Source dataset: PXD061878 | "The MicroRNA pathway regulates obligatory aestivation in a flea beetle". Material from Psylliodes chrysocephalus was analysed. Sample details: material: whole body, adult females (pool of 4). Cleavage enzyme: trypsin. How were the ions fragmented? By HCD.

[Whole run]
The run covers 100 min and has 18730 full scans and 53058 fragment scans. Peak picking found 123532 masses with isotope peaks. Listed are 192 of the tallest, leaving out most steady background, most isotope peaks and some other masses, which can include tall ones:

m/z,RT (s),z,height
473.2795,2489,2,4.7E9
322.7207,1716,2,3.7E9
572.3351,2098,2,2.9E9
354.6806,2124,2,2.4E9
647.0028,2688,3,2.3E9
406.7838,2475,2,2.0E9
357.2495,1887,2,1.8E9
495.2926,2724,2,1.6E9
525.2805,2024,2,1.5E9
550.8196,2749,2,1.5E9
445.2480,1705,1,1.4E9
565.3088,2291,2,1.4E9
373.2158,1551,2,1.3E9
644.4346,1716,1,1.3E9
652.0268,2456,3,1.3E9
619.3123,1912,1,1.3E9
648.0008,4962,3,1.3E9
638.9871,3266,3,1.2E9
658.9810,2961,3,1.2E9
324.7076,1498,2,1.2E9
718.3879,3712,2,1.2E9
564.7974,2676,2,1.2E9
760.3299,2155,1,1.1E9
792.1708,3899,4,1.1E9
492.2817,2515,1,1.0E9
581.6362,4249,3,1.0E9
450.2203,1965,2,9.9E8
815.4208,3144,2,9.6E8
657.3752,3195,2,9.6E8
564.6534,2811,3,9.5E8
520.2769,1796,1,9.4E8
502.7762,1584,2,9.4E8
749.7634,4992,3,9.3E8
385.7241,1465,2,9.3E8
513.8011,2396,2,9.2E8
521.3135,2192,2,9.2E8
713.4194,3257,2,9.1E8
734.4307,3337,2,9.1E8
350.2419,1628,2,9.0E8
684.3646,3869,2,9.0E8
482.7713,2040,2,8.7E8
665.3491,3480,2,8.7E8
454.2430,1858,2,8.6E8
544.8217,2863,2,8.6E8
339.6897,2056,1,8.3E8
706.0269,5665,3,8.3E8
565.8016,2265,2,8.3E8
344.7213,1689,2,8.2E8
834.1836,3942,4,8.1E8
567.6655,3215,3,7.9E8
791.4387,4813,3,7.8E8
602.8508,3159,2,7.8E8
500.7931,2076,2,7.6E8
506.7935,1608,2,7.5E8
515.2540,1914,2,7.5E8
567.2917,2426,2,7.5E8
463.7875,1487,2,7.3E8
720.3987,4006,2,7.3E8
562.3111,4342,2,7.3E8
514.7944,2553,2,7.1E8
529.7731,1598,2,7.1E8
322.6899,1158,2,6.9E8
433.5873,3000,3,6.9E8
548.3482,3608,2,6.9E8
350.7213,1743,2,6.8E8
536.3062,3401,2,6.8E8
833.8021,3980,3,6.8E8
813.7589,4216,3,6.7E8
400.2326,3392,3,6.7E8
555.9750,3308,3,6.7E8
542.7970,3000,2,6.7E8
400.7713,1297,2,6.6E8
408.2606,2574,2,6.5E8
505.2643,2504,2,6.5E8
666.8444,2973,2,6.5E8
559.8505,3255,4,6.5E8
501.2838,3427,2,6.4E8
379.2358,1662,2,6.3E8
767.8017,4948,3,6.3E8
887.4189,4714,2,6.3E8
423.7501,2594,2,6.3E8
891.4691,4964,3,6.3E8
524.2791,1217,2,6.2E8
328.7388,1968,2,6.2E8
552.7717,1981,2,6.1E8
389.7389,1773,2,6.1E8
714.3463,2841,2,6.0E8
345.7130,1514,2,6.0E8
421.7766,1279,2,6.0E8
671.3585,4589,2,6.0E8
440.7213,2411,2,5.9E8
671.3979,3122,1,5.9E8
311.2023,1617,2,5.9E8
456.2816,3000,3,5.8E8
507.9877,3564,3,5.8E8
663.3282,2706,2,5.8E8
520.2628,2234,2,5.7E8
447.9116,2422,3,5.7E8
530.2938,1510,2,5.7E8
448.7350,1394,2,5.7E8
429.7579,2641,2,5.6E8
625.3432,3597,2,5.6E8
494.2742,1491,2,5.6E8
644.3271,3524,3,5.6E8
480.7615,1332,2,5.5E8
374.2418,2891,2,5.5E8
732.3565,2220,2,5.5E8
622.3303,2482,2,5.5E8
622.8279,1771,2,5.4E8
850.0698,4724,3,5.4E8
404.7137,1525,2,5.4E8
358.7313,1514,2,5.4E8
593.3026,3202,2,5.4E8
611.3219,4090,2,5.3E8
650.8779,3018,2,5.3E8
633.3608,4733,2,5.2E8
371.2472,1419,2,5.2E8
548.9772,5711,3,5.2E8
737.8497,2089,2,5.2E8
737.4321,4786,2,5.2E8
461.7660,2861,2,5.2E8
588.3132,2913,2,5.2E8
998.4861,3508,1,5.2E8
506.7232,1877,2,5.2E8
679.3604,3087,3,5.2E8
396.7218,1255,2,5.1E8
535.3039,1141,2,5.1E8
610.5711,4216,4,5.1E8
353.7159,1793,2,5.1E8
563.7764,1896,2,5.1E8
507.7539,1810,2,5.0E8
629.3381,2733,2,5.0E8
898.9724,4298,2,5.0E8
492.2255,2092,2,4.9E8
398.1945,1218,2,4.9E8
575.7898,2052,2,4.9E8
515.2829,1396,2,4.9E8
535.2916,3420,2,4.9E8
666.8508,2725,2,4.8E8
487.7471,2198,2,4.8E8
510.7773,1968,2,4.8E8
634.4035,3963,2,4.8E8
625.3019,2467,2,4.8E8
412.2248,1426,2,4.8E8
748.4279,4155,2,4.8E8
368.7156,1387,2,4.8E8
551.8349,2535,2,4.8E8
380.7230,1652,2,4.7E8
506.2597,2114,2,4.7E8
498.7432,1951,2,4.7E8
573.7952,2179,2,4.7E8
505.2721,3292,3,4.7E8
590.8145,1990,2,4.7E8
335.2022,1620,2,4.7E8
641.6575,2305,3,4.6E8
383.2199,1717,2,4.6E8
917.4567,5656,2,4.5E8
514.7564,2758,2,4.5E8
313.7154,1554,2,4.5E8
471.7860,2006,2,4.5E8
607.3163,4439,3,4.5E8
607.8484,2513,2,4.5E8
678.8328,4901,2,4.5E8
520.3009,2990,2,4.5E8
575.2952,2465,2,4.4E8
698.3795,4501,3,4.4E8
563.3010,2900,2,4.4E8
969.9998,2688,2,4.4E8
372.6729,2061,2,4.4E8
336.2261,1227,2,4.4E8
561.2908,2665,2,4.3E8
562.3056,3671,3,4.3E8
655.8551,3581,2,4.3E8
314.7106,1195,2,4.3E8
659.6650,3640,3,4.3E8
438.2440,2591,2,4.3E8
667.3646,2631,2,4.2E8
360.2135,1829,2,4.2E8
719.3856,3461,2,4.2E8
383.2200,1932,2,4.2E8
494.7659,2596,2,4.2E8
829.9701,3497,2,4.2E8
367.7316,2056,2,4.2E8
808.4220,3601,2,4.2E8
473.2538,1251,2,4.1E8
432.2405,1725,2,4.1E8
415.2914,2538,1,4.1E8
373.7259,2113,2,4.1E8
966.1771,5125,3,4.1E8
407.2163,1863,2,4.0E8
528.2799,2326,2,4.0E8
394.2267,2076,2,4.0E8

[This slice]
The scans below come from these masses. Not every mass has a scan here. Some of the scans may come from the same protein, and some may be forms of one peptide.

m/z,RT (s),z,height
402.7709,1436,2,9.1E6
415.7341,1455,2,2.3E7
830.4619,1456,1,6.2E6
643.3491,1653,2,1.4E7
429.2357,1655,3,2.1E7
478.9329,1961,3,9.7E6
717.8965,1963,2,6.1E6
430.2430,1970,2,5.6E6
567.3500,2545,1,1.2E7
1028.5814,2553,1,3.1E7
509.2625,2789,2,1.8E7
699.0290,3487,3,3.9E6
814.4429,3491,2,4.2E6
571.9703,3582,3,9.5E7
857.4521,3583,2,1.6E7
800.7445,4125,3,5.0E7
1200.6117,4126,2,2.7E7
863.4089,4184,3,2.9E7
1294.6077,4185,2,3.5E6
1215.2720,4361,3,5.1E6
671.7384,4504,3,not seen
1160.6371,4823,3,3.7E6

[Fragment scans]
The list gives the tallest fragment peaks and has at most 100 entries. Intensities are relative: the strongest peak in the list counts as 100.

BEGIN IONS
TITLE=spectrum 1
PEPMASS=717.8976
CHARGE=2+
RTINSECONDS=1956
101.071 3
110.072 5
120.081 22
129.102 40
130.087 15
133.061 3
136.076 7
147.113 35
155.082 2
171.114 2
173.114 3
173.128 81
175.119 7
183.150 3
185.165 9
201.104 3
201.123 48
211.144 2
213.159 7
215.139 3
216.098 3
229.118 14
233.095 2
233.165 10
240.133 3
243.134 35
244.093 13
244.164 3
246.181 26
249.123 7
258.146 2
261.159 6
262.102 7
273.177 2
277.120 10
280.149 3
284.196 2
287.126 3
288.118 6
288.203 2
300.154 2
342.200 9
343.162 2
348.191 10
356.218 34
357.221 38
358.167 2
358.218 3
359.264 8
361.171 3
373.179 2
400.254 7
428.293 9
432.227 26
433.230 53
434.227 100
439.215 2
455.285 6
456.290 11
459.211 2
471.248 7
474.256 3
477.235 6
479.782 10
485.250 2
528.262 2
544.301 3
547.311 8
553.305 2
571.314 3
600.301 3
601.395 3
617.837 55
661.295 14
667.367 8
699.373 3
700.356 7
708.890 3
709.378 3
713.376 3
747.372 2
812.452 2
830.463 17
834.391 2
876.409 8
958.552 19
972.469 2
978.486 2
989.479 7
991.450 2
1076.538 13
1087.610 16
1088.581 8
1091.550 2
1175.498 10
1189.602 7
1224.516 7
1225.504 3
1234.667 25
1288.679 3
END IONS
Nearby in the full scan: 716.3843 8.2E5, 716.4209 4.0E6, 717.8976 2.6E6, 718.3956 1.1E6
Labelled peaks: 147.113: y1; 246.181: y2; 359.264: y3; 601.395: y5; 830.463: y7; 958.552: y8; 479.782: y8++; 1087.610: y9; 544.301: y9++; 1234.667: y10; 617.837: y10++; 667.367: y11++; 201.123: b2; 348.191: b3; 477.235: b4; 834.391: b7; 1189.602: b10; 1288.679: b11; 129.102: y1-H2O; 130.087: y1-NH3; 812.452: y7-H2O; 173.128: a2; 708.890: precursor-H2O++; 709.378: precursor-NH3++; 185.165: int. IV-CO; 213.159: int. IV; 215.139: int. LE-CO; 229.118: int. DL; 240.133: int. EK-H2O; 243.134: int. LE; 249.123: int. FE-CO; 258.146: int. EK; 277.120: int. FE; 342.200: int. EIV; 343.162: int. NDL; 356.218: int. LEI; 455.285: int. LEIV; 471.248: int. DLEI; 120.081: imm(F)
Proposed sequence: TVFEKNDLEIVK - 99%
Source protein: Uncharacterized protein (PSYICH_LOCUS14928, A0A9P0GMS7)

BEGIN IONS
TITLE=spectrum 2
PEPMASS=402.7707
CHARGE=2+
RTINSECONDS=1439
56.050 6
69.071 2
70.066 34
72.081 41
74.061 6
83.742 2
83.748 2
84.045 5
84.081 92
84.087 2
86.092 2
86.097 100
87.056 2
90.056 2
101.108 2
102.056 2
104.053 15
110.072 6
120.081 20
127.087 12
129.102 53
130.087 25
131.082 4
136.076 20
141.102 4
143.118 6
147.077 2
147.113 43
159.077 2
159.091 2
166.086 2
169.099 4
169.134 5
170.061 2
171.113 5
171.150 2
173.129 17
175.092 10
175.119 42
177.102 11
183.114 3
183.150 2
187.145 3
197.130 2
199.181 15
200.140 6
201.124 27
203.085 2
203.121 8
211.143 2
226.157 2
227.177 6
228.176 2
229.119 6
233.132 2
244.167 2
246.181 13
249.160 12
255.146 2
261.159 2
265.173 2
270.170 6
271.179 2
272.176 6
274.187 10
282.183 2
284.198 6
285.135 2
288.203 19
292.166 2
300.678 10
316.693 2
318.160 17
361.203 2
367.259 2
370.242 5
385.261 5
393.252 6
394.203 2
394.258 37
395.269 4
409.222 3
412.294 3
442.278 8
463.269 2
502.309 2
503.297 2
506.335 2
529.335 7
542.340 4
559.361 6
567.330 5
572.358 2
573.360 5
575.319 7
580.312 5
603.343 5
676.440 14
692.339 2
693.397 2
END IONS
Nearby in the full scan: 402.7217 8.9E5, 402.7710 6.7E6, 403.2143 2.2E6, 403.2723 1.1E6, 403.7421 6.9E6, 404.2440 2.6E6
Labelled peaks: 147.113: y1; 246.181: y2; 393.252: y3; 506.335: y4; 676.440: y6; 412.294: b4; 559.361: b5; 129.102: y1-H2O; 130.087: y1-NH3; 169.099: b2-NH3; 282.183: b3-NH3; 395.269: b4-NH3; 542.340: b5-NH3; 271.179: b5-H2O++; 101.108: a1; 394.258: precursor-NH3++; 284.198: int. GLI; 72.081: imm(V); 84.081: imm(K-NH3); 86.097: imm(L/I); 120.081: imm(F)
Proposed sequence: KGLIFVK - 95%
Source protein: Uncharacterized protein (PSYICH_LOCUS14928, A0A9P0GMS7)

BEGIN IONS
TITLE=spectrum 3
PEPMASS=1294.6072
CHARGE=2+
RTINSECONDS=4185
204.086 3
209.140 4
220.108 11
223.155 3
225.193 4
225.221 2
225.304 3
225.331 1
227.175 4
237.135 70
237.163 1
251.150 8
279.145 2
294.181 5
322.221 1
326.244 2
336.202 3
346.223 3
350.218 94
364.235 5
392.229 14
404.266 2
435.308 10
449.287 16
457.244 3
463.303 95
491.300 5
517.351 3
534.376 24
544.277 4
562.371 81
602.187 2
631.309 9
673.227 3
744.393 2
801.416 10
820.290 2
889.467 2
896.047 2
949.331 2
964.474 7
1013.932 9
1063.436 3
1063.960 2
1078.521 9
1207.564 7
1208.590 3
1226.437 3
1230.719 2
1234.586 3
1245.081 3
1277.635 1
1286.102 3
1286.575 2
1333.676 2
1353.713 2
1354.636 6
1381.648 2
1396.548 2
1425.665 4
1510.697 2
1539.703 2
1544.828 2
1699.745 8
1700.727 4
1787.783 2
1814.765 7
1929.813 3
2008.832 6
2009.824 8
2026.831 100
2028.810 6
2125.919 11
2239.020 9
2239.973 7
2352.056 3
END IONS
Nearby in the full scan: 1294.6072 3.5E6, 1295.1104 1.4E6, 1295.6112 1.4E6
Labelled peaks: 294.181: y2; 457.244: y3; 544.277: y4; 631.309: y5; 744.393: y6; 801.416: y7; 964.474: y8; 1078.521: y9; 1207.564: y10; 1354.636: y11; 1425.665: y12; 1539.703: y13; 1699.745: y14; 1814.765: y15; 1929.813: y16; 2026.831: y17; 1013.932: y17++; 2125.919: y18; 2239.020: y19; 2352.056: y20; 1245.081: y21++; 237.135: b2; 350.218: b3; 463.303: b4; 562.371: b5; 889.467: b8; 1234.586: b11; 1381.648: b12; 1510.697: b13; 1787.783: b15; 2008.832: y17-H2O; 2009.824: y17-NH3; 209.140: a2; 322.221: a3; 435.308: a4; 534.376: a5; 1286.102: precursor-NH3++; 223.155: int. HI-CO; 227.175: int. IL; 251.150: int. HI; 326.244: int. ILV; 364.235: int. HIL; 602.187: int. PDDC[Carbamidomethyl]N; 673.227: int. PDDC[Carbamidomethyl]NA
Proposed sequence: VHILVPDDC[Carbamidomethyl]NAFENYGLSSYFK - 99%
Source protein: Uncharacterized protein (PSYICH_LOCUS14928, A0A9P0GMS7)

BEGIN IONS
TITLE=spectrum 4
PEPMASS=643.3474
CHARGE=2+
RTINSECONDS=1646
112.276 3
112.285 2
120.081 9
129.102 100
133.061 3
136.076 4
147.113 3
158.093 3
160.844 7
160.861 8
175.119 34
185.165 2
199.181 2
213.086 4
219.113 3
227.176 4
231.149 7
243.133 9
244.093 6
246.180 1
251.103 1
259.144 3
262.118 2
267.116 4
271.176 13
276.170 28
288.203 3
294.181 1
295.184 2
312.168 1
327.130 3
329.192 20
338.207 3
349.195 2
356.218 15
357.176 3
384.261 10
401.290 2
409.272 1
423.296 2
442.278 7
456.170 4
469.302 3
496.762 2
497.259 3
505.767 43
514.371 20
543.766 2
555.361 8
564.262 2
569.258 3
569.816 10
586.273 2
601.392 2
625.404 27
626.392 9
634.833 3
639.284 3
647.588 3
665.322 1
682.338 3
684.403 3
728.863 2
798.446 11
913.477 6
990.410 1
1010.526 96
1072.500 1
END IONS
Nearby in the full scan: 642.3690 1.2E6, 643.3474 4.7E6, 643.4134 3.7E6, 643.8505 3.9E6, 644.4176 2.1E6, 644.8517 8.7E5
Labelled peaks: 175.119: y1; 329.192: y3; 442.278: y4; 555.361: y5; 684.403: y6; 798.446: y7; 913.477: y8; 1010.526: y9; 505.767: y9++; 569.816: y10++; 276.170: b2; 158.093: y1-NH3; 312.168: y3-NH3; 496.762: y9-H2O++; 497.259: y9-NH3++; 259.144: b2-NH3; 634.833: precursor-NH3++; 199.181: int. LL-CO; 213.086: int. PD; 227.176: int. LL; 243.133: int. EL; 244.093: int. NE; 327.130: int. PDN; 338.207: int. ELL-H2O; 356.218: int. ELL; 357.176: int. NEL; 456.170: int. PDNE; 569.258: int. PDNEL; 682.338: int. PDNELL; 120.081: imm(F)
Proposed sequence: FKPDNELLPGR - 99%
Source protein: Uncharacterized protein (PSYICH_LOCUS14928, A0A9P0GMS7)

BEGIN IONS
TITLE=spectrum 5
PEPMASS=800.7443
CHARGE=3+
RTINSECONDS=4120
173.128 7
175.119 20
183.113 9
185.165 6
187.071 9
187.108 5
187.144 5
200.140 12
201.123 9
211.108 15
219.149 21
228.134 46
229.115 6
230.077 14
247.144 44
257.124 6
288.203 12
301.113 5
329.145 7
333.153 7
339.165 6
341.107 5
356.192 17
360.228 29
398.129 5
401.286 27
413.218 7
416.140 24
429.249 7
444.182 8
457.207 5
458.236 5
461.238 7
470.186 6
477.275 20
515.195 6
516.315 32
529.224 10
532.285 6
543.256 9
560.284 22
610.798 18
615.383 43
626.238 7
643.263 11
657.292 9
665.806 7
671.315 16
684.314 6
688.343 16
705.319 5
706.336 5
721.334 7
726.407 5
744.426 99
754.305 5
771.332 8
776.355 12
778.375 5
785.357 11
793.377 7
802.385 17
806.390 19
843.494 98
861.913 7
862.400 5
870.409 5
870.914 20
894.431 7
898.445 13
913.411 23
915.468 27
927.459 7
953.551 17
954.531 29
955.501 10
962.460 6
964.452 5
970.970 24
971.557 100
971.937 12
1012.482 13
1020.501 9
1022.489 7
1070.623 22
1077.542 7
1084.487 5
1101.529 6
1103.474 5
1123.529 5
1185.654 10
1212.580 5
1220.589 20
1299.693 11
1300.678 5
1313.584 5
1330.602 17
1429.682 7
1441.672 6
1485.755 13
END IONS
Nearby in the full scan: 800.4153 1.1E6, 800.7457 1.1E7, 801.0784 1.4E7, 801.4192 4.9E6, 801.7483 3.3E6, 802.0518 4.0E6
Labelled peaks: 175.119: y1; 288.203: y2; 401.286: y3; 516.315: y4; 615.383: y5; 744.426: y6; 843.494: y7; 971.557: y8; 1070.623: y9; 1185.654: y10; 1299.693: y11; 1485.755: y13; 228.134: b2; 356.192: b3; 413.218: b4; 560.284: b5; 688.343: b6; 802.385: b7; 915.468: b8; 1101.529: b10; 1330.602: b12; 1429.682: b13; 953.551: y8-H2O; 954.531: y8-NH3; 477.275: y8-H2O++; 211.108: b2-NH3; 339.165: b3-NH3; 543.256: b5-NH3; 671.315: b6-NH3; 785.357: b7-NH3; 898.445: b8-NH3; 1313.584: b12-NH3; 200.140: a2; 532.285: a5; 187.071: int. GE; 230.077: int. ND; 257.124: int. QQ; 301.113: int. GEN; 329.145: int. NDV; 333.153: int. QGF; 416.140: int. GEND; 457.207: int. NDVQ
Proposed sequence: VQQGFQNLGENDVQVEVDLLR - 99%
Source protein: Uncharacterized protein (PSYICH_LOCUS14928, A0A9P0GMS7)

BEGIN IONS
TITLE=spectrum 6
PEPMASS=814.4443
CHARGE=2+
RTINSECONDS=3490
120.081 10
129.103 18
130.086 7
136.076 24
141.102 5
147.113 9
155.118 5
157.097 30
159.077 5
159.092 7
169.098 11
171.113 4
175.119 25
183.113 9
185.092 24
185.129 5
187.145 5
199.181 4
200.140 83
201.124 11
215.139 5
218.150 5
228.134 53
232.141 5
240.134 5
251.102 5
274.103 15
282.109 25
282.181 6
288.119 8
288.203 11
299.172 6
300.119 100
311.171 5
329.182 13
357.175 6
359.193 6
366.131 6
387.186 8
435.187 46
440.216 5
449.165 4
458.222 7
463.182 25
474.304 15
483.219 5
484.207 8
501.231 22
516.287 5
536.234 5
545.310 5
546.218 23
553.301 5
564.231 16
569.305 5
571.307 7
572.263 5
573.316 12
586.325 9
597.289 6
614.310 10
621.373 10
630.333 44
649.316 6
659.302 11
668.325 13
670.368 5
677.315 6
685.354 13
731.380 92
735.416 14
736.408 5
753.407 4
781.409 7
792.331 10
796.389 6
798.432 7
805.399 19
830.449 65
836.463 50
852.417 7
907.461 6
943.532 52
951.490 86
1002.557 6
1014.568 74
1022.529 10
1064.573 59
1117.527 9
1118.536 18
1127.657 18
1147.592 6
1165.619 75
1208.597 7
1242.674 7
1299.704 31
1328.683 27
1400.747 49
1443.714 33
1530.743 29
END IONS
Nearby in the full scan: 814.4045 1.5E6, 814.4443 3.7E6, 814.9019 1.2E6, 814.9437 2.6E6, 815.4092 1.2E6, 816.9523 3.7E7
Labelled peaks: 175.119: y1; 232.141: y2; 516.287: y6; 573.316: y7; 630.333: y8; 731.380: y9; 830.449: y10; 943.532: y11; 1014.568: y12; 1127.657: y13; 1242.674: y14; 1299.704: y15; 1400.747: y16; 228.134: b2; 329.182: b3; 501.231: b5; 614.310: b6; 685.354: b7; 798.432: b8; 311.171: b3-H2O; 483.219: b5-H2O; 484.207: b5-NH3; 597.289: b6-NH3; 668.325: b7-NH3; 781.409: b8-NH3; 200.140: a2; 274.103: int. TGD; 357.175: int. GDIA; 387.186: int. ITGD
Proposed sequence: NITGDIALVTGGGGGLGR - 99%
Source protein: Uncharacterized protein (PSYICH_LOCUS14317, A0A9P0GLI4)

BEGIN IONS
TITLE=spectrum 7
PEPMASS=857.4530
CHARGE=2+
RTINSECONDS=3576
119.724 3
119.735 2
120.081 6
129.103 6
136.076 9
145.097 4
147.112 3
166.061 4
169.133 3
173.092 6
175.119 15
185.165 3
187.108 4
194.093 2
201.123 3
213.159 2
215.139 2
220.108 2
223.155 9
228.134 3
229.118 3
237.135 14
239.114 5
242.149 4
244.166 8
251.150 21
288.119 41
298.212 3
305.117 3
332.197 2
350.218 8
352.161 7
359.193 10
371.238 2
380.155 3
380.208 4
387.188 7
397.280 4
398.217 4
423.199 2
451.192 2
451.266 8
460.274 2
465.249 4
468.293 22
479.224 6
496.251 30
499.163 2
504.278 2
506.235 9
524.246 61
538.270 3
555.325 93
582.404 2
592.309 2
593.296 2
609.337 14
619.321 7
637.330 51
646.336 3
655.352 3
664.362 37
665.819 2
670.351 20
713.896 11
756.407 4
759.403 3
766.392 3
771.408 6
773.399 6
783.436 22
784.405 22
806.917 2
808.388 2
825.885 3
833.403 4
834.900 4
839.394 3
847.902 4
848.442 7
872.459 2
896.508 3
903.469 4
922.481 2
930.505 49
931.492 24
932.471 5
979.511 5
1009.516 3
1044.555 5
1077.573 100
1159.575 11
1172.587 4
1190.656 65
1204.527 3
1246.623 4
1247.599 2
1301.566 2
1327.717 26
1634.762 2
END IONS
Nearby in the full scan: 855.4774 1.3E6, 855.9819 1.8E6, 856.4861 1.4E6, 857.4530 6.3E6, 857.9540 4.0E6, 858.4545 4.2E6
Labelled peaks: 175.119: y1; 371.238: y3; 468.293: y4; 555.325: y5; 670.351: y6; 783.436: y7; 930.505: y8; 1077.573: y9; 1190.656: y10; 1327.717: y11; 664.362: y11++; 713.896: y12++; 771.408: y13++; 173.092: b2; 288.119: b3; 387.188: b4; 524.246: b5; 637.330: b6; 784.405: b7; 1044.555: b9; 1159.575: b10; 451.266: y4-NH3; 655.352: y11-H2O++; 506.235: b5-H2O; 619.321: b6-H2O; 766.392: b7-H2O; 145.097: a2; 359.193: a4; 496.251: a5; 609.337: a6; 756.407: a7; 848.442: precursor-H2O++; 201.123: int. ID-CO; 223.155: int. HL-CO; 229.118: int. ID; 237.135: int. VH; 251.150: int. HL; 350.218: int. VHL; 352.161: int. DVH; 398.217: int. HLF; 423.199: int. ADVH; 465.249: int. DVHL; 120.081: imm(F)
Proposed sequence: TADVHLFFIDSPPVR - 99%
Source protein: Uncharacterized protein (PSYICH_LOCUS14928, A0A9P0GMS7)

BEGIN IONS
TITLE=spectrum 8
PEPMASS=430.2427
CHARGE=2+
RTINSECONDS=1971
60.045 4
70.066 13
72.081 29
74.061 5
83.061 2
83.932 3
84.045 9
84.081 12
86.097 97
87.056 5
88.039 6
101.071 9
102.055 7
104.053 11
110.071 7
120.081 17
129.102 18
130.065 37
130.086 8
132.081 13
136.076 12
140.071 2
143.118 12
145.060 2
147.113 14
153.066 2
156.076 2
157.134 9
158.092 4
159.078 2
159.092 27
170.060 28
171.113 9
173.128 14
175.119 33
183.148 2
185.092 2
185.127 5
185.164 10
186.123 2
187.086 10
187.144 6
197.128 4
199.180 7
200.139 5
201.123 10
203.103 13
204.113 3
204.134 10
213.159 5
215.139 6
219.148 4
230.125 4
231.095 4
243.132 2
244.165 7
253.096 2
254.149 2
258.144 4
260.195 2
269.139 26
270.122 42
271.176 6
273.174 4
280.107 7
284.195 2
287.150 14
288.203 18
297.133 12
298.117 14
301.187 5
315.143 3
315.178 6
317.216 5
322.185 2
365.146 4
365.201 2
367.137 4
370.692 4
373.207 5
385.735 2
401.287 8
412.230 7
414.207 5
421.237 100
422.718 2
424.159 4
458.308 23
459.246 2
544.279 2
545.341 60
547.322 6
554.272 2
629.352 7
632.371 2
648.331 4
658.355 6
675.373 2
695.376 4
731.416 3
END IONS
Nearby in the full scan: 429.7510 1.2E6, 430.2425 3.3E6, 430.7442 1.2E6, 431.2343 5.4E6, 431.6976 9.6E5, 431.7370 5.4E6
Labelled peaks: 175.119: y1; 288.203: y2; 401.287: y3; 458.308: y4; 545.341: y5; 273.174: y5++; 731.416: y6; 315.143: b2; 158.092: y1-NH3; 271.176: y2-NH3; 297.133: b2-H2O; 298.117: b2-NH3; 554.272: b5-H2O; 101.071: a1; 287.150: a2; 421.237: precursor-H2O++; 143.118: int. GL-CO; 145.060: int. SG; 171.113: int. GL; 258.144: int. SGL; 284.195: int. GLL; 60.045: imm(S); 84.045: imm(Q-NH3); 86.097: imm(L/I); 159.092: imm(W)
Proposed sequence: QWSGLLR - 99%
Source protein: Phospholipid scramblase (PSYICH_LOCUS4469, A0A9P0CQ43)

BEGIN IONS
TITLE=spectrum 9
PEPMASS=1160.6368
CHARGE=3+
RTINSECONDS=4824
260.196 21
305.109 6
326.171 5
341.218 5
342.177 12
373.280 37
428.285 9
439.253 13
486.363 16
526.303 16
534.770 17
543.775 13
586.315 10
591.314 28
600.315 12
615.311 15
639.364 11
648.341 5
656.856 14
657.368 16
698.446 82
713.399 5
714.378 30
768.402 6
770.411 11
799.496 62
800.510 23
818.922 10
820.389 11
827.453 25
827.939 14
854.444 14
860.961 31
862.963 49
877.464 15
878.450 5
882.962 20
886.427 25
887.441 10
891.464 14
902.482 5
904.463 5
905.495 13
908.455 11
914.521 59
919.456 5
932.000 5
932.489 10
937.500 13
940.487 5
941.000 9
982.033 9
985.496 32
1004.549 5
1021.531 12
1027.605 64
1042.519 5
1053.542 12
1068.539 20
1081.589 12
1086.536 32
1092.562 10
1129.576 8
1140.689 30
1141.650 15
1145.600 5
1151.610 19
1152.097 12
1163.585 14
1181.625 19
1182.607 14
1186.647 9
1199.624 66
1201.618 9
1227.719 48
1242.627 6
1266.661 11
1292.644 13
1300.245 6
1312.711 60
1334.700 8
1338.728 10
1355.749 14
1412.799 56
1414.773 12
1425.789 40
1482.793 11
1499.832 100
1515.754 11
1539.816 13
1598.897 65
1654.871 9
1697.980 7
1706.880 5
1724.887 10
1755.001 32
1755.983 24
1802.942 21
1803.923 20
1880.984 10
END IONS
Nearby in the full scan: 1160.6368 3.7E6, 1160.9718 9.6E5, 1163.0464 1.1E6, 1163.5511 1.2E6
Labelled peaks: 260.196: y2; 373.280: y3; 486.363: y4; 698.446: y6; 799.496: y7; 914.521: y8; 1027.605: y9; 1140.689: y10; 1227.719: y11; 1412.799: y13; 1499.832: y14; 1598.897: y15; 1697.980: y16; 1755.001: y17; 615.311: b5; 714.378: b6; 886.427: b8; 985.496: b9; 1086.536: b10; 543.775: b10++; 1199.624: b11; 600.315: b11++; 1312.711: b12; 656.856: b12++; 1425.789: b13; 713.399: b13++; 1539.816: b14; 770.411: b14++; 827.453: b15++; 862.963: b16++; 891.464: b17++; 1880.984: b18; 941.000: b18++; 341.218: y6-NH3++; 1482.793: y14-NH3; 1068.539: b10-H2O; 534.770: b10-H2O++; 1181.625: b11-H2O; 1182.607: b11-NH3; 591.314: b11-H2O++; 648.341: b12-NH3++; 818.922: b15-NH3++; 1706.880: b16-H2O; 854.444: b16-NH3++; 882.962: b17-NH3++; 932.000: b18-H2O++; 932.489: b18-NH3++; 982.033: b19-NH3++; 326.171: int. PDI; 342.177: int. LNN; 439.253: int. PDIL
Proposed sequence: KTQQEVGDVTILLNNAGVVSGQSLLDTPDILIK at M+1 - 99%
Source protein: Uncharacterized protein (PSYICH_LOCUS14317, A0A9P0GLI4)

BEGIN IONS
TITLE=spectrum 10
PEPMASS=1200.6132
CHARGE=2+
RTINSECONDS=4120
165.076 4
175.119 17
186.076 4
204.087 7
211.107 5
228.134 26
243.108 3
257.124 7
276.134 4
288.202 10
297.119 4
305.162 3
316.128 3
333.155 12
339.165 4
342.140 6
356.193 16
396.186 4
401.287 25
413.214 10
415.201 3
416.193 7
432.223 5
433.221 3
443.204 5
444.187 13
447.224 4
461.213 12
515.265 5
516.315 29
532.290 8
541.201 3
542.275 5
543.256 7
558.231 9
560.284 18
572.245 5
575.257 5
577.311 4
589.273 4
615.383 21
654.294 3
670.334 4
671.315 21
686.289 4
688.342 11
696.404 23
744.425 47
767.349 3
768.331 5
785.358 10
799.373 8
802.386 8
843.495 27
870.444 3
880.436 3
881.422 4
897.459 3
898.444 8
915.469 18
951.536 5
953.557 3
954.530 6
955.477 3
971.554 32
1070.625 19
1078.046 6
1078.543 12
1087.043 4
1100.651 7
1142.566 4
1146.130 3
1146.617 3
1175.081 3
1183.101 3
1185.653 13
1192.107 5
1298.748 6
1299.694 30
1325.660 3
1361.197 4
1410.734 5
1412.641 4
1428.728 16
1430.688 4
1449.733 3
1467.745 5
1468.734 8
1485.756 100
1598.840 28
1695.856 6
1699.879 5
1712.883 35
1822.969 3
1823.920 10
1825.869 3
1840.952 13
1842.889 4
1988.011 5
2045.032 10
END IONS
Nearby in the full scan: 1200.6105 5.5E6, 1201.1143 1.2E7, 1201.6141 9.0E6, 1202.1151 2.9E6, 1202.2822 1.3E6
The same neutral mass as scan 5, in a different charge state and at about the same time. Shared peaks include scan 5's y5, y6, y7, y8, y9, y10, y11 and y13.
Labelled peaks: 175.119: y1; 288.202: y2; 401.287: y3; 516.315: y4; 615.383: y5; 744.425: y6; 843.495: y7; 971.554: y8; 1070.625: y9; 1185.653: y10; 1299.694: y11; 1428.728: y12; 1485.756: y13; 1598.840: y14; 1712.883: y15; 1840.952: y16; 1988.011: y17; 2045.032: y18; 1087.043: y19++; 228.134: b2; 356.193: b3; 413.214: b4; 560.284: b5; 688.342: b6; 802.386: b7; 915.469: b8; 954.530: y8-NH3; 1410.734: y12-H2O; 1467.745: y13-H2O; 1468.734: y13-NH3; 1695.856: y15-NH3; 1823.920: y16-NH3; 1078.046: y19-H2O++; 1078.543: y19-NH3++; 1142.566: y20-NH3++; 211.107: b2-NH3; 339.165: b3-NH3; 396.186: b4-NH3; 542.275: b5-H2O; 543.256: b5-NH3; 670.334: b6-H2O; 671.315: b6-NH3; 785.358: b7-NH3; 897.459: b8-H2O; 898.444: b8-NH3; 1412.641: b13-NH3; 532.290: a5; 1192.107: precursor-NH3++; 243.108: int. QN; 257.124: int. QQ; 276.134: int. FQ; 333.155: int. QGF; 461.213: int. QQGF
Proposed sequence: VQQGFQNLGENDVQVEVDLLR - 99%
Source protein: Uncharacterized protein (PSYICH_LOCUS14928, A0A9P0GMS7)

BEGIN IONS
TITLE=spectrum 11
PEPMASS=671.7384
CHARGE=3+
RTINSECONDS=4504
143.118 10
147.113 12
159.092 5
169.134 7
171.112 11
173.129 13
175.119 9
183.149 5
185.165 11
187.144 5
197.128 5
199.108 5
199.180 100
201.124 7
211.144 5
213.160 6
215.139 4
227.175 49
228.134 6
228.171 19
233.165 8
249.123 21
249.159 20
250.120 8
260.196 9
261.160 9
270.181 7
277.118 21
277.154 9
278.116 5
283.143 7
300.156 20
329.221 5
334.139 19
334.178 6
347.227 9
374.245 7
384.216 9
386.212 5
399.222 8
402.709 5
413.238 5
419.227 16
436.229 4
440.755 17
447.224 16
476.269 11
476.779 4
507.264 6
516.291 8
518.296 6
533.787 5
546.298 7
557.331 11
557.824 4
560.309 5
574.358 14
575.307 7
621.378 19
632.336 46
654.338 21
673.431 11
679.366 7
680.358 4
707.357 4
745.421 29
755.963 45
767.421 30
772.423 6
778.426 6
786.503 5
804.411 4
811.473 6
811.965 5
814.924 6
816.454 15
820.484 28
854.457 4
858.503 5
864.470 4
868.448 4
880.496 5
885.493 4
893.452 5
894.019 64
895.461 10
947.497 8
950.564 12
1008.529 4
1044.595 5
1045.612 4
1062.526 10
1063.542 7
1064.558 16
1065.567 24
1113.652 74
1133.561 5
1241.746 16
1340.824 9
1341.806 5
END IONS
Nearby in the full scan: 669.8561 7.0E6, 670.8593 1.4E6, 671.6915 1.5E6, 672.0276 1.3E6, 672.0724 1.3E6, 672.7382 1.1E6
Labelled peaks: 147.113: y1; 260.196: y2; 347.227: y3; 574.358: y5; 673.431: y6; 786.503: y7; 1113.652: y10; 557.331: y10++; 1241.746: y11; 621.378: y11++; 1340.824: y12; 755.963: y14++; 820.484: y15++; 894.019: y16++; 950.564: y17++; 227.175: b2; 374.245: b3; 560.309: b5; 329.221: y3-H2O; 811.473: y15-H2O++; 811.965: y15-NH3++; 199.180: a2; 143.118: int. GI-CO; 171.112: int. GI; 173.129: int. LS-CO; 185.165: int. IV-CO; 199.108: int. PT; 201.124: int. LS; 213.160: int. IV; 228.134: int. NL; 228.171: int. VK; 233.165: int. LF-CO; 249.123: int. FE-CO; 261.160: int. LF; 270.181: int. GIV; 277.118: int. FE; 300.156: int. EGI; 334.139: int. FEG; 399.222: int. EGIV; 447.224: int. LFEG
Proposed sequence: LLFEGIVKPTELVNLSLK - 99%
Source protein: Glutamyl-tRNA(Gln) amidotransferase subunit A, mitochondrial (GatA, A0A9P0CUP3)
Probable second peptide in the scan: HQAVAFLLADMAIGVETAR [z=3] - 175.119: y1; 436.229: b4; 507.264: b5; 632.336: y6; 654.338: b6; 745.421: y7; 767.421: b7; 816.454: y8; 947.497: y9; 1062.526: y10; 1133.561: y11

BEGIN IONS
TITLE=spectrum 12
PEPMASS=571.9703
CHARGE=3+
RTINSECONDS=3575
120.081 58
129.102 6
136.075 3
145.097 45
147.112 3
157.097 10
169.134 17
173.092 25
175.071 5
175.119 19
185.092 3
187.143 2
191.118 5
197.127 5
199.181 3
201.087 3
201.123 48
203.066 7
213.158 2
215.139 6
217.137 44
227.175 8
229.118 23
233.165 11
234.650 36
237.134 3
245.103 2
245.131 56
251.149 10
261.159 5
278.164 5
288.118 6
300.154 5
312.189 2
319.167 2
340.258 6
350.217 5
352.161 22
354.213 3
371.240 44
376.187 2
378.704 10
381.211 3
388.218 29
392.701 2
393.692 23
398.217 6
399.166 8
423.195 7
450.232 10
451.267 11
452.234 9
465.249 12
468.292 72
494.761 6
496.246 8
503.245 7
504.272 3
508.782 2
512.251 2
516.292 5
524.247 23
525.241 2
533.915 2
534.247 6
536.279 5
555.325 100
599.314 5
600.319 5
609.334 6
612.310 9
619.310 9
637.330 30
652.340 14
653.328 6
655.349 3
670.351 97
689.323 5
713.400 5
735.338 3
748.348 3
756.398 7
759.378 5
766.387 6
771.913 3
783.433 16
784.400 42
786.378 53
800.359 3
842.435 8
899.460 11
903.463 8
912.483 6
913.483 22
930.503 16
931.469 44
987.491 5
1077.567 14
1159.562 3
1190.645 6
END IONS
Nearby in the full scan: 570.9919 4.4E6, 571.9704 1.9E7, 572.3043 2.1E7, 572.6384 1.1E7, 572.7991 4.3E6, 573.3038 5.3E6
Same neutral mass as scan 7, at another charge and at about the same time. Recurring here: scan 7's y3, y4, y5, y6, y7, y8, y9 and y10.
Labelled peaks: 175.119: y1; 371.240: y3; 468.292: y4; 234.650: y4++; 555.325: y5; 278.164: y5++; 670.351: y6; 783.433: y7; 930.503: y8; 1077.567: y9; 1190.645: y10; 173.092: b2; 288.118: b3; 524.247: b5; 637.330: b6; 319.167: b6++; 784.400: b7; 392.701: b7++; 931.469: b8; 1159.562: b10; 354.213: y3-NH3; 451.267: y4-NH3; 652.340: y6-H2O; 653.328: y6-NH3; 912.483: y8-H2O; 913.483: y8-NH3; 655.349: y11-H2O++; 619.310: b6-H2O; 766.387: b7-H2O; 145.097: a2; 609.334: a6; 756.398: a7; 157.097: int. SP-CO; 169.134: int. PV-CO; 175.071: int. DS-CO; 185.092: int. SP; 197.127: int. PV; 201.123: int. ID-CO; 203.066: int. DS; 229.118: int. ID; 233.165: int. LF-CO; 237.134: int. VH; 251.149: int. HL; 261.159: int. LF; 350.217: int. VHL; 352.161: int. DVH; 376.187: int. FID; 381.211: int. SPPV; 398.217: int. HLF; 423.195: int. ADVH; 120.081: imm(F)
Proposed sequence: TADVHLFFIDSPPVR - 99%
Source protein: Uncharacterized protein (PSYICH_LOCUS14928, A0A9P0GMS7)
Probable second peptide in the scan: IMLPWDPSGK [z=2] - 147.112: y1; 245.131: b2; 388.218: y4; 503.245: y5; 689.323: y6; 786.378: y7; 899.460: y8

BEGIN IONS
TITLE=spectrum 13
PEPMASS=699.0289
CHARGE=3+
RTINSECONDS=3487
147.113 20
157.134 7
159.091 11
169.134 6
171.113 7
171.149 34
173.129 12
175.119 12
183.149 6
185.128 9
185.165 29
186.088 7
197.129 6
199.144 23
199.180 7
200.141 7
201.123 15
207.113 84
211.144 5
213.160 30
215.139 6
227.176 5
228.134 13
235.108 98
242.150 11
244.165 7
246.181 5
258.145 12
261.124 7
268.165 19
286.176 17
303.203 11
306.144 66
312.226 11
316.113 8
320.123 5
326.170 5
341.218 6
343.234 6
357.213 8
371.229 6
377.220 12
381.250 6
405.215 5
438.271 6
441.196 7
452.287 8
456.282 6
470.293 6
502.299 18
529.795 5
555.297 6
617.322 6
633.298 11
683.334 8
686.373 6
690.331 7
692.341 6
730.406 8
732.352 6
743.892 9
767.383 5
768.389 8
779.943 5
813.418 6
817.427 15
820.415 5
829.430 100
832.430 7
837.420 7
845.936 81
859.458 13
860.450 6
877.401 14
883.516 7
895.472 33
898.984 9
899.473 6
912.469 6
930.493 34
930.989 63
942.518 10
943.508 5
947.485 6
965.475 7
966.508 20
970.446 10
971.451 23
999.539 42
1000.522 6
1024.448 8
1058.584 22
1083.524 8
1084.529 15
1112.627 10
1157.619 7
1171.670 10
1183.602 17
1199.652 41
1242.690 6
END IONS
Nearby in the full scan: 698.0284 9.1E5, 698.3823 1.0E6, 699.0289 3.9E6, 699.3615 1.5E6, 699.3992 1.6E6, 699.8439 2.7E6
Labelled peaks: 147.113: y1; 246.181: y2; 303.203: y3; 502.299: y5; 617.322: y6; 730.406: y7; 859.458: y8; 930.493: y9; 1058.584: y10; 529.795: y10++; 1171.670: y11; 686.373: y13++; 743.892: y14++; 817.427: y15++; 845.936: y16++; 895.472: y17++; 930.989: y18++; 966.508: y19++; 235.108: b2; 306.144: b3; 405.215: b4; 683.334: b13++; 286.176: y3-NH3; 912.469: y9-H2O; 837.420: y16-NH3++; 207.113: a2; 377.220: a4; 157.134: int. AL-CO; 171.113: int. AV; 185.128: int. AL; 186.088: int. QG; 200.141: int. KA; 228.134: int. AVG; 242.150: int. AAV; 316.113: int. DEA; 320.123: int. GFD
Proposed sequence: YAAVGFDEALKAELDAQGVK - 99%
Source protein: Uncharacterized protein (PSYICH_LOCUS14317, A0A9P0GLI4)

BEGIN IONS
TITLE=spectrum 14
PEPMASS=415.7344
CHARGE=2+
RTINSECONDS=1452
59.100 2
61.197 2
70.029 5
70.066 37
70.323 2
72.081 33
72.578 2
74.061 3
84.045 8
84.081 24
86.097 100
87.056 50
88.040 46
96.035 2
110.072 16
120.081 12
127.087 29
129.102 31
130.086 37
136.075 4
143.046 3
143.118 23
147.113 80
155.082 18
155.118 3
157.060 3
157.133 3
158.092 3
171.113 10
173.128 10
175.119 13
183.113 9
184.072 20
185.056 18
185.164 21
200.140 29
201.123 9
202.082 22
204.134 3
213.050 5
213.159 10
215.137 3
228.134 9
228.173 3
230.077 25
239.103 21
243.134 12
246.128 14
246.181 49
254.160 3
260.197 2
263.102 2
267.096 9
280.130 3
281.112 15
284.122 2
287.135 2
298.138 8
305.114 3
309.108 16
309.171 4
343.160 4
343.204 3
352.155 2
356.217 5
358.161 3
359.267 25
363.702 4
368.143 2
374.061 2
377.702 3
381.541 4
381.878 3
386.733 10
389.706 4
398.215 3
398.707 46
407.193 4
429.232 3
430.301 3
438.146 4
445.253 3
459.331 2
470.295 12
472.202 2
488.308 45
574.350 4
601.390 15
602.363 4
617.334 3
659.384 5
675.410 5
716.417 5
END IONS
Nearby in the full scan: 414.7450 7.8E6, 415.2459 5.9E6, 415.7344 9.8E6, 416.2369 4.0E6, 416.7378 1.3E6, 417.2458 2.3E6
Relative to scan 1, the neutral mass is about 604.33 Da lighter. Recurring here: scan 1's y1, y2, y3 and y5.
Labelled peaks: 147.113: y1; 246.181: y2; 359.267: y3; 488.308: y4; 601.390: y5; 716.417: y6; 230.077: b2; 343.160: b3; 472.202: b4; 129.102: y1-H2O; 130.086: y1-NH3; 228.173: y2-H2O; 470.295: y4-H2O; 213.050: b2-NH3; 87.056: a1; 202.082: a2; 185.164: int. IV-CO; 213.159: int. IV; 215.137: int. LE-CO; 243.134: int. LE; 356.217: int. LEI; 358.161: int. DLE; 72.081: imm(V); 84.045: imm(E-H2O); 84.081: imm(K-NH3); 86.097: imm(L/I); 88.040: imm(D)
Proposed sequence: NDLEIVK - 99%
Source protein: Uncharacterized protein (PSYICH_LOCUS14928, A0A9P0GMS7)

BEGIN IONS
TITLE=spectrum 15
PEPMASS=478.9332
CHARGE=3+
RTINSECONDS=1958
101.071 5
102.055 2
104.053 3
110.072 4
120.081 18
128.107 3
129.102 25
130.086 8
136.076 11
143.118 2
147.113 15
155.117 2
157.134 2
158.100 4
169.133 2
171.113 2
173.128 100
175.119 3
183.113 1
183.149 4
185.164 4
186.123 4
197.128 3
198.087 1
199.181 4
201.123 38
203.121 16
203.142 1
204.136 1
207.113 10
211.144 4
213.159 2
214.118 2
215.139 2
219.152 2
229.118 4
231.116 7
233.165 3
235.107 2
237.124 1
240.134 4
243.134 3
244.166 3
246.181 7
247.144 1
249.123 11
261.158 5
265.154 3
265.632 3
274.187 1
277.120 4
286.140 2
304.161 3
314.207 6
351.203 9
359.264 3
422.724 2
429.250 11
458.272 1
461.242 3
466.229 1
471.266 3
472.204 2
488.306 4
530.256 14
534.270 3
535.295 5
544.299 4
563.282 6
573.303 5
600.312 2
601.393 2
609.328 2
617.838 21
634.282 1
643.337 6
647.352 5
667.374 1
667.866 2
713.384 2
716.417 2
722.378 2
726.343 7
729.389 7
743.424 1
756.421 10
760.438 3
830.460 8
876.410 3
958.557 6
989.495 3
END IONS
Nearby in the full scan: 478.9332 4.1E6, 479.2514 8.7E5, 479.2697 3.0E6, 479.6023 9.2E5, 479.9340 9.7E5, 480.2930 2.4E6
The same neutral mass as scan 1, at another charge and at about the same time. The peaks in common include that scan's y2, y3, y5, y7, y8, y9++, y10++ and y11++.
Labelled peaks: 147.113: y1; 246.181: y2; 359.264: y3; 488.306: y4; 601.393: y5; 716.417: y6; 830.460: y7; 958.557: y8; 544.299: y9++; 617.838: y10++; 667.374: y11++; 201.123: b2; 129.102: y1-H2O; 130.086: y1-NH3; 471.266: y8-NH3++; 535.295: y9-H2O++; 609.328: y10-NH3++; 183.113: b2-H2O; 530.256: b9-NH3++; 173.128: a2; 185.164: int. IV-CO; 213.159: int. IV; 215.139: int. LE-CO; 229.118: int. DL; 243.134: int. LE; 247.144: int. VF; 249.123: int. FE-CO; 277.120: int. FE; 472.204: int. NDLE; 102.055: imm(E); 120.081: imm(F)
Proposed sequence: TVFEKNDLEIVK - 99%
Source protein: Uncharacterized protein (PSYICH_LOCUS14928, A0A9P0GMS7)

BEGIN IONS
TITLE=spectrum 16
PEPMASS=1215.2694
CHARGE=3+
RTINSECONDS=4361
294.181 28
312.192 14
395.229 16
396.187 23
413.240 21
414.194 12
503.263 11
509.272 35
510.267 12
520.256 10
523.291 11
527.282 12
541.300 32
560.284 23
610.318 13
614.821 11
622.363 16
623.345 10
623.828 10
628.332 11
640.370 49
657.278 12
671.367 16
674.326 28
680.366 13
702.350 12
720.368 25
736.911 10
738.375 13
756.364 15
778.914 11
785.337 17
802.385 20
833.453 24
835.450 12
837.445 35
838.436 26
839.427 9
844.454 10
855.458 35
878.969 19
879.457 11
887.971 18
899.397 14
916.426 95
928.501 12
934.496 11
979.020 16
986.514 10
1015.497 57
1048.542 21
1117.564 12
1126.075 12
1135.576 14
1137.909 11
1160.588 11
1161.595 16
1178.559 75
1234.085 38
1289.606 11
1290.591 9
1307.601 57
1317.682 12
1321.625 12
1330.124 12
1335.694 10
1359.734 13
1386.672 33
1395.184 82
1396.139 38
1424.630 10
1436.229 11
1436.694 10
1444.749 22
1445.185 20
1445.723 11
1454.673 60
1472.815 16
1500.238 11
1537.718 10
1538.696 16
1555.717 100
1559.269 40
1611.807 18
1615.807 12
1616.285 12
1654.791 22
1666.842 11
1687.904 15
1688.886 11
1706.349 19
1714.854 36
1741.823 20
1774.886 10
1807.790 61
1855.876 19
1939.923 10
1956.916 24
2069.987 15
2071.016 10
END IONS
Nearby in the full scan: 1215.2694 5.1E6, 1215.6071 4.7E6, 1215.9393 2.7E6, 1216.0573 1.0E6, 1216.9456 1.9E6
Labelled peaks: 560.284: y4; 674.326: y5; 802.385: y6; 916.426: y7; 1015.497: y8; 1178.559: y9; 1307.601: y10; 1454.673: y11; 1555.717: y12; 1654.791: y13; 1741.823: y14; 1855.876: y15; 1956.916: y16; 2069.987: y17; 1395.184: y24++; 1559.269: y27++; 1615.807: y28++; 1714.854: y30++; 414.194: b4; 527.282: b5; 628.332: b6; 855.458: b8; 1687.904: b16; 844.454: b16++; 899.397: y7-NH3; 1537.718: y12-H2O; 1538.696: y12-NH3; 1386.672: y24-NH3++; 1500.238: y26-NH3++; 1706.349: y30-NH3++; 396.187: b4-H2O; 509.272: b5-H2O; 610.318: b6-H2O; 738.375: b7-H2O; 837.445: b8-H2O; 838.436: b8-NH3; 934.496: b9-H2O; 778.914: b15-H2O++; 835.450: b16-H2O++; 986.514: b19-H2O++; 1160.588: b22-NH3++; 294.181: int. PTI-H2O; 312.192: int. PTI; 413.240: int. TPTI; 520.256: int. PGDHL; 541.300: int. PTITQ; 640.370: int. PTITQV
Proposed sequence: NTPTITQVPGDHLSIITNSVTFEYVNQNHYQI - 99%
Source protein: Uncharacterized protein (PSYICH_LOCUS14928, A0A9P0GMS7)

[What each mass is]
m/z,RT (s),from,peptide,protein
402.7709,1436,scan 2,KGLIFVK,Uncharacterized protein (A0A9P0GMS7)
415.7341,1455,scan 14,NDLEIVK,Uncharacterized protein (A0A9P0GMS7)
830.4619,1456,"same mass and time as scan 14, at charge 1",NDLEIVK,Uncharacterized protein (A0A9P0GMS7)
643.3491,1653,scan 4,FKPDNELLPGR,Uncharacterized protein (A0A9P0GMS7)
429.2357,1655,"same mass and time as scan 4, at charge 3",FKPDNELLPGR,Uncharacterized protein (A0A9P0GMS7)
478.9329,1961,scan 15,TVFEKNDLEIVK,Uncharacterized protein (A0A9P0GMS7)
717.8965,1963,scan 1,TVFEKNDLEIVK,Uncharacterized protein (A0A9P0GMS7)
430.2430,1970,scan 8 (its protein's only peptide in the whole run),QWSGLLR,Phospholipid scramblase (A0A9P0CQ43) (rests on one peptide)
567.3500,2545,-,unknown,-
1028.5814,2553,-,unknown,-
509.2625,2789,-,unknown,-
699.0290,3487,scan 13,YAAVGFDEALKAELDAQGVK,Uncharacterized protein (A0A9P0GLI4)
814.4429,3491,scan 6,NITGDIALVTGGGGGLGR,Uncharacterized protein (A0A9P0GLI4)
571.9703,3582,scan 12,TADVHLFFIDSPPVR,Uncharacterized protein (A0A9P0GMS7)
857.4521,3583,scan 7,TADVHLFFIDSPPVR,Uncharacterized protein (A0A9P0GMS7)
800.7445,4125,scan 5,VQQGFQNLGENDVQVEVDLLR,Uncharacterized protein (A0A9P0GMS7)
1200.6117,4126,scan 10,VQQGFQNLGENDVQVEVDLLR,Uncharacterized protein (A0A9P0GMS7)
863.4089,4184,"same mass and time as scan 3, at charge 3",VHILVPDDC[Carbamidomethyl]NAFENYGLSSYFK,Uncharacterized protein (A0A9P0GMS7)
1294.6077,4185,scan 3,VHILVPDDC[Carbamidomethyl]NAFENYGLSSYFK,Uncharacterized protein (A0A9P0GMS7)
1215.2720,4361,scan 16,NTPTITQVPGDHLSIITNSVTFEYVNQNHYQI,Uncharacterized protein (A0A9P0GMS7)
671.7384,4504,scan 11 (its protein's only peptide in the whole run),LLFEGIVKPTELVNLSLK,GatA (rests on one peptide)
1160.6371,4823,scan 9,KTQQEVGDVTILLNNAGVVSGQSLLDTPDILIK at M+1,Uncharacterized protein (A0A9P0GLI4)

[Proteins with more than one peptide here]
- Scans 1, 2, 3, 4, 5, 7, 10, 12, 14, 15 and 16: 8 peptides of Uncharacterized protein (PSYICH_LOCUS14928, A0A9P0GMS7). These scans cover residues 1974-2021, 2052-2058 and 2067-2131 of its 2132 residues.
- Scans 6, 9 and 13: 3 peptides of Uncharacterized protein (PSYICH_LOCUS14317, A0A9P0GLI4). These scans cover residues 48-65, 121-153 and 205-224 of its 350 residues.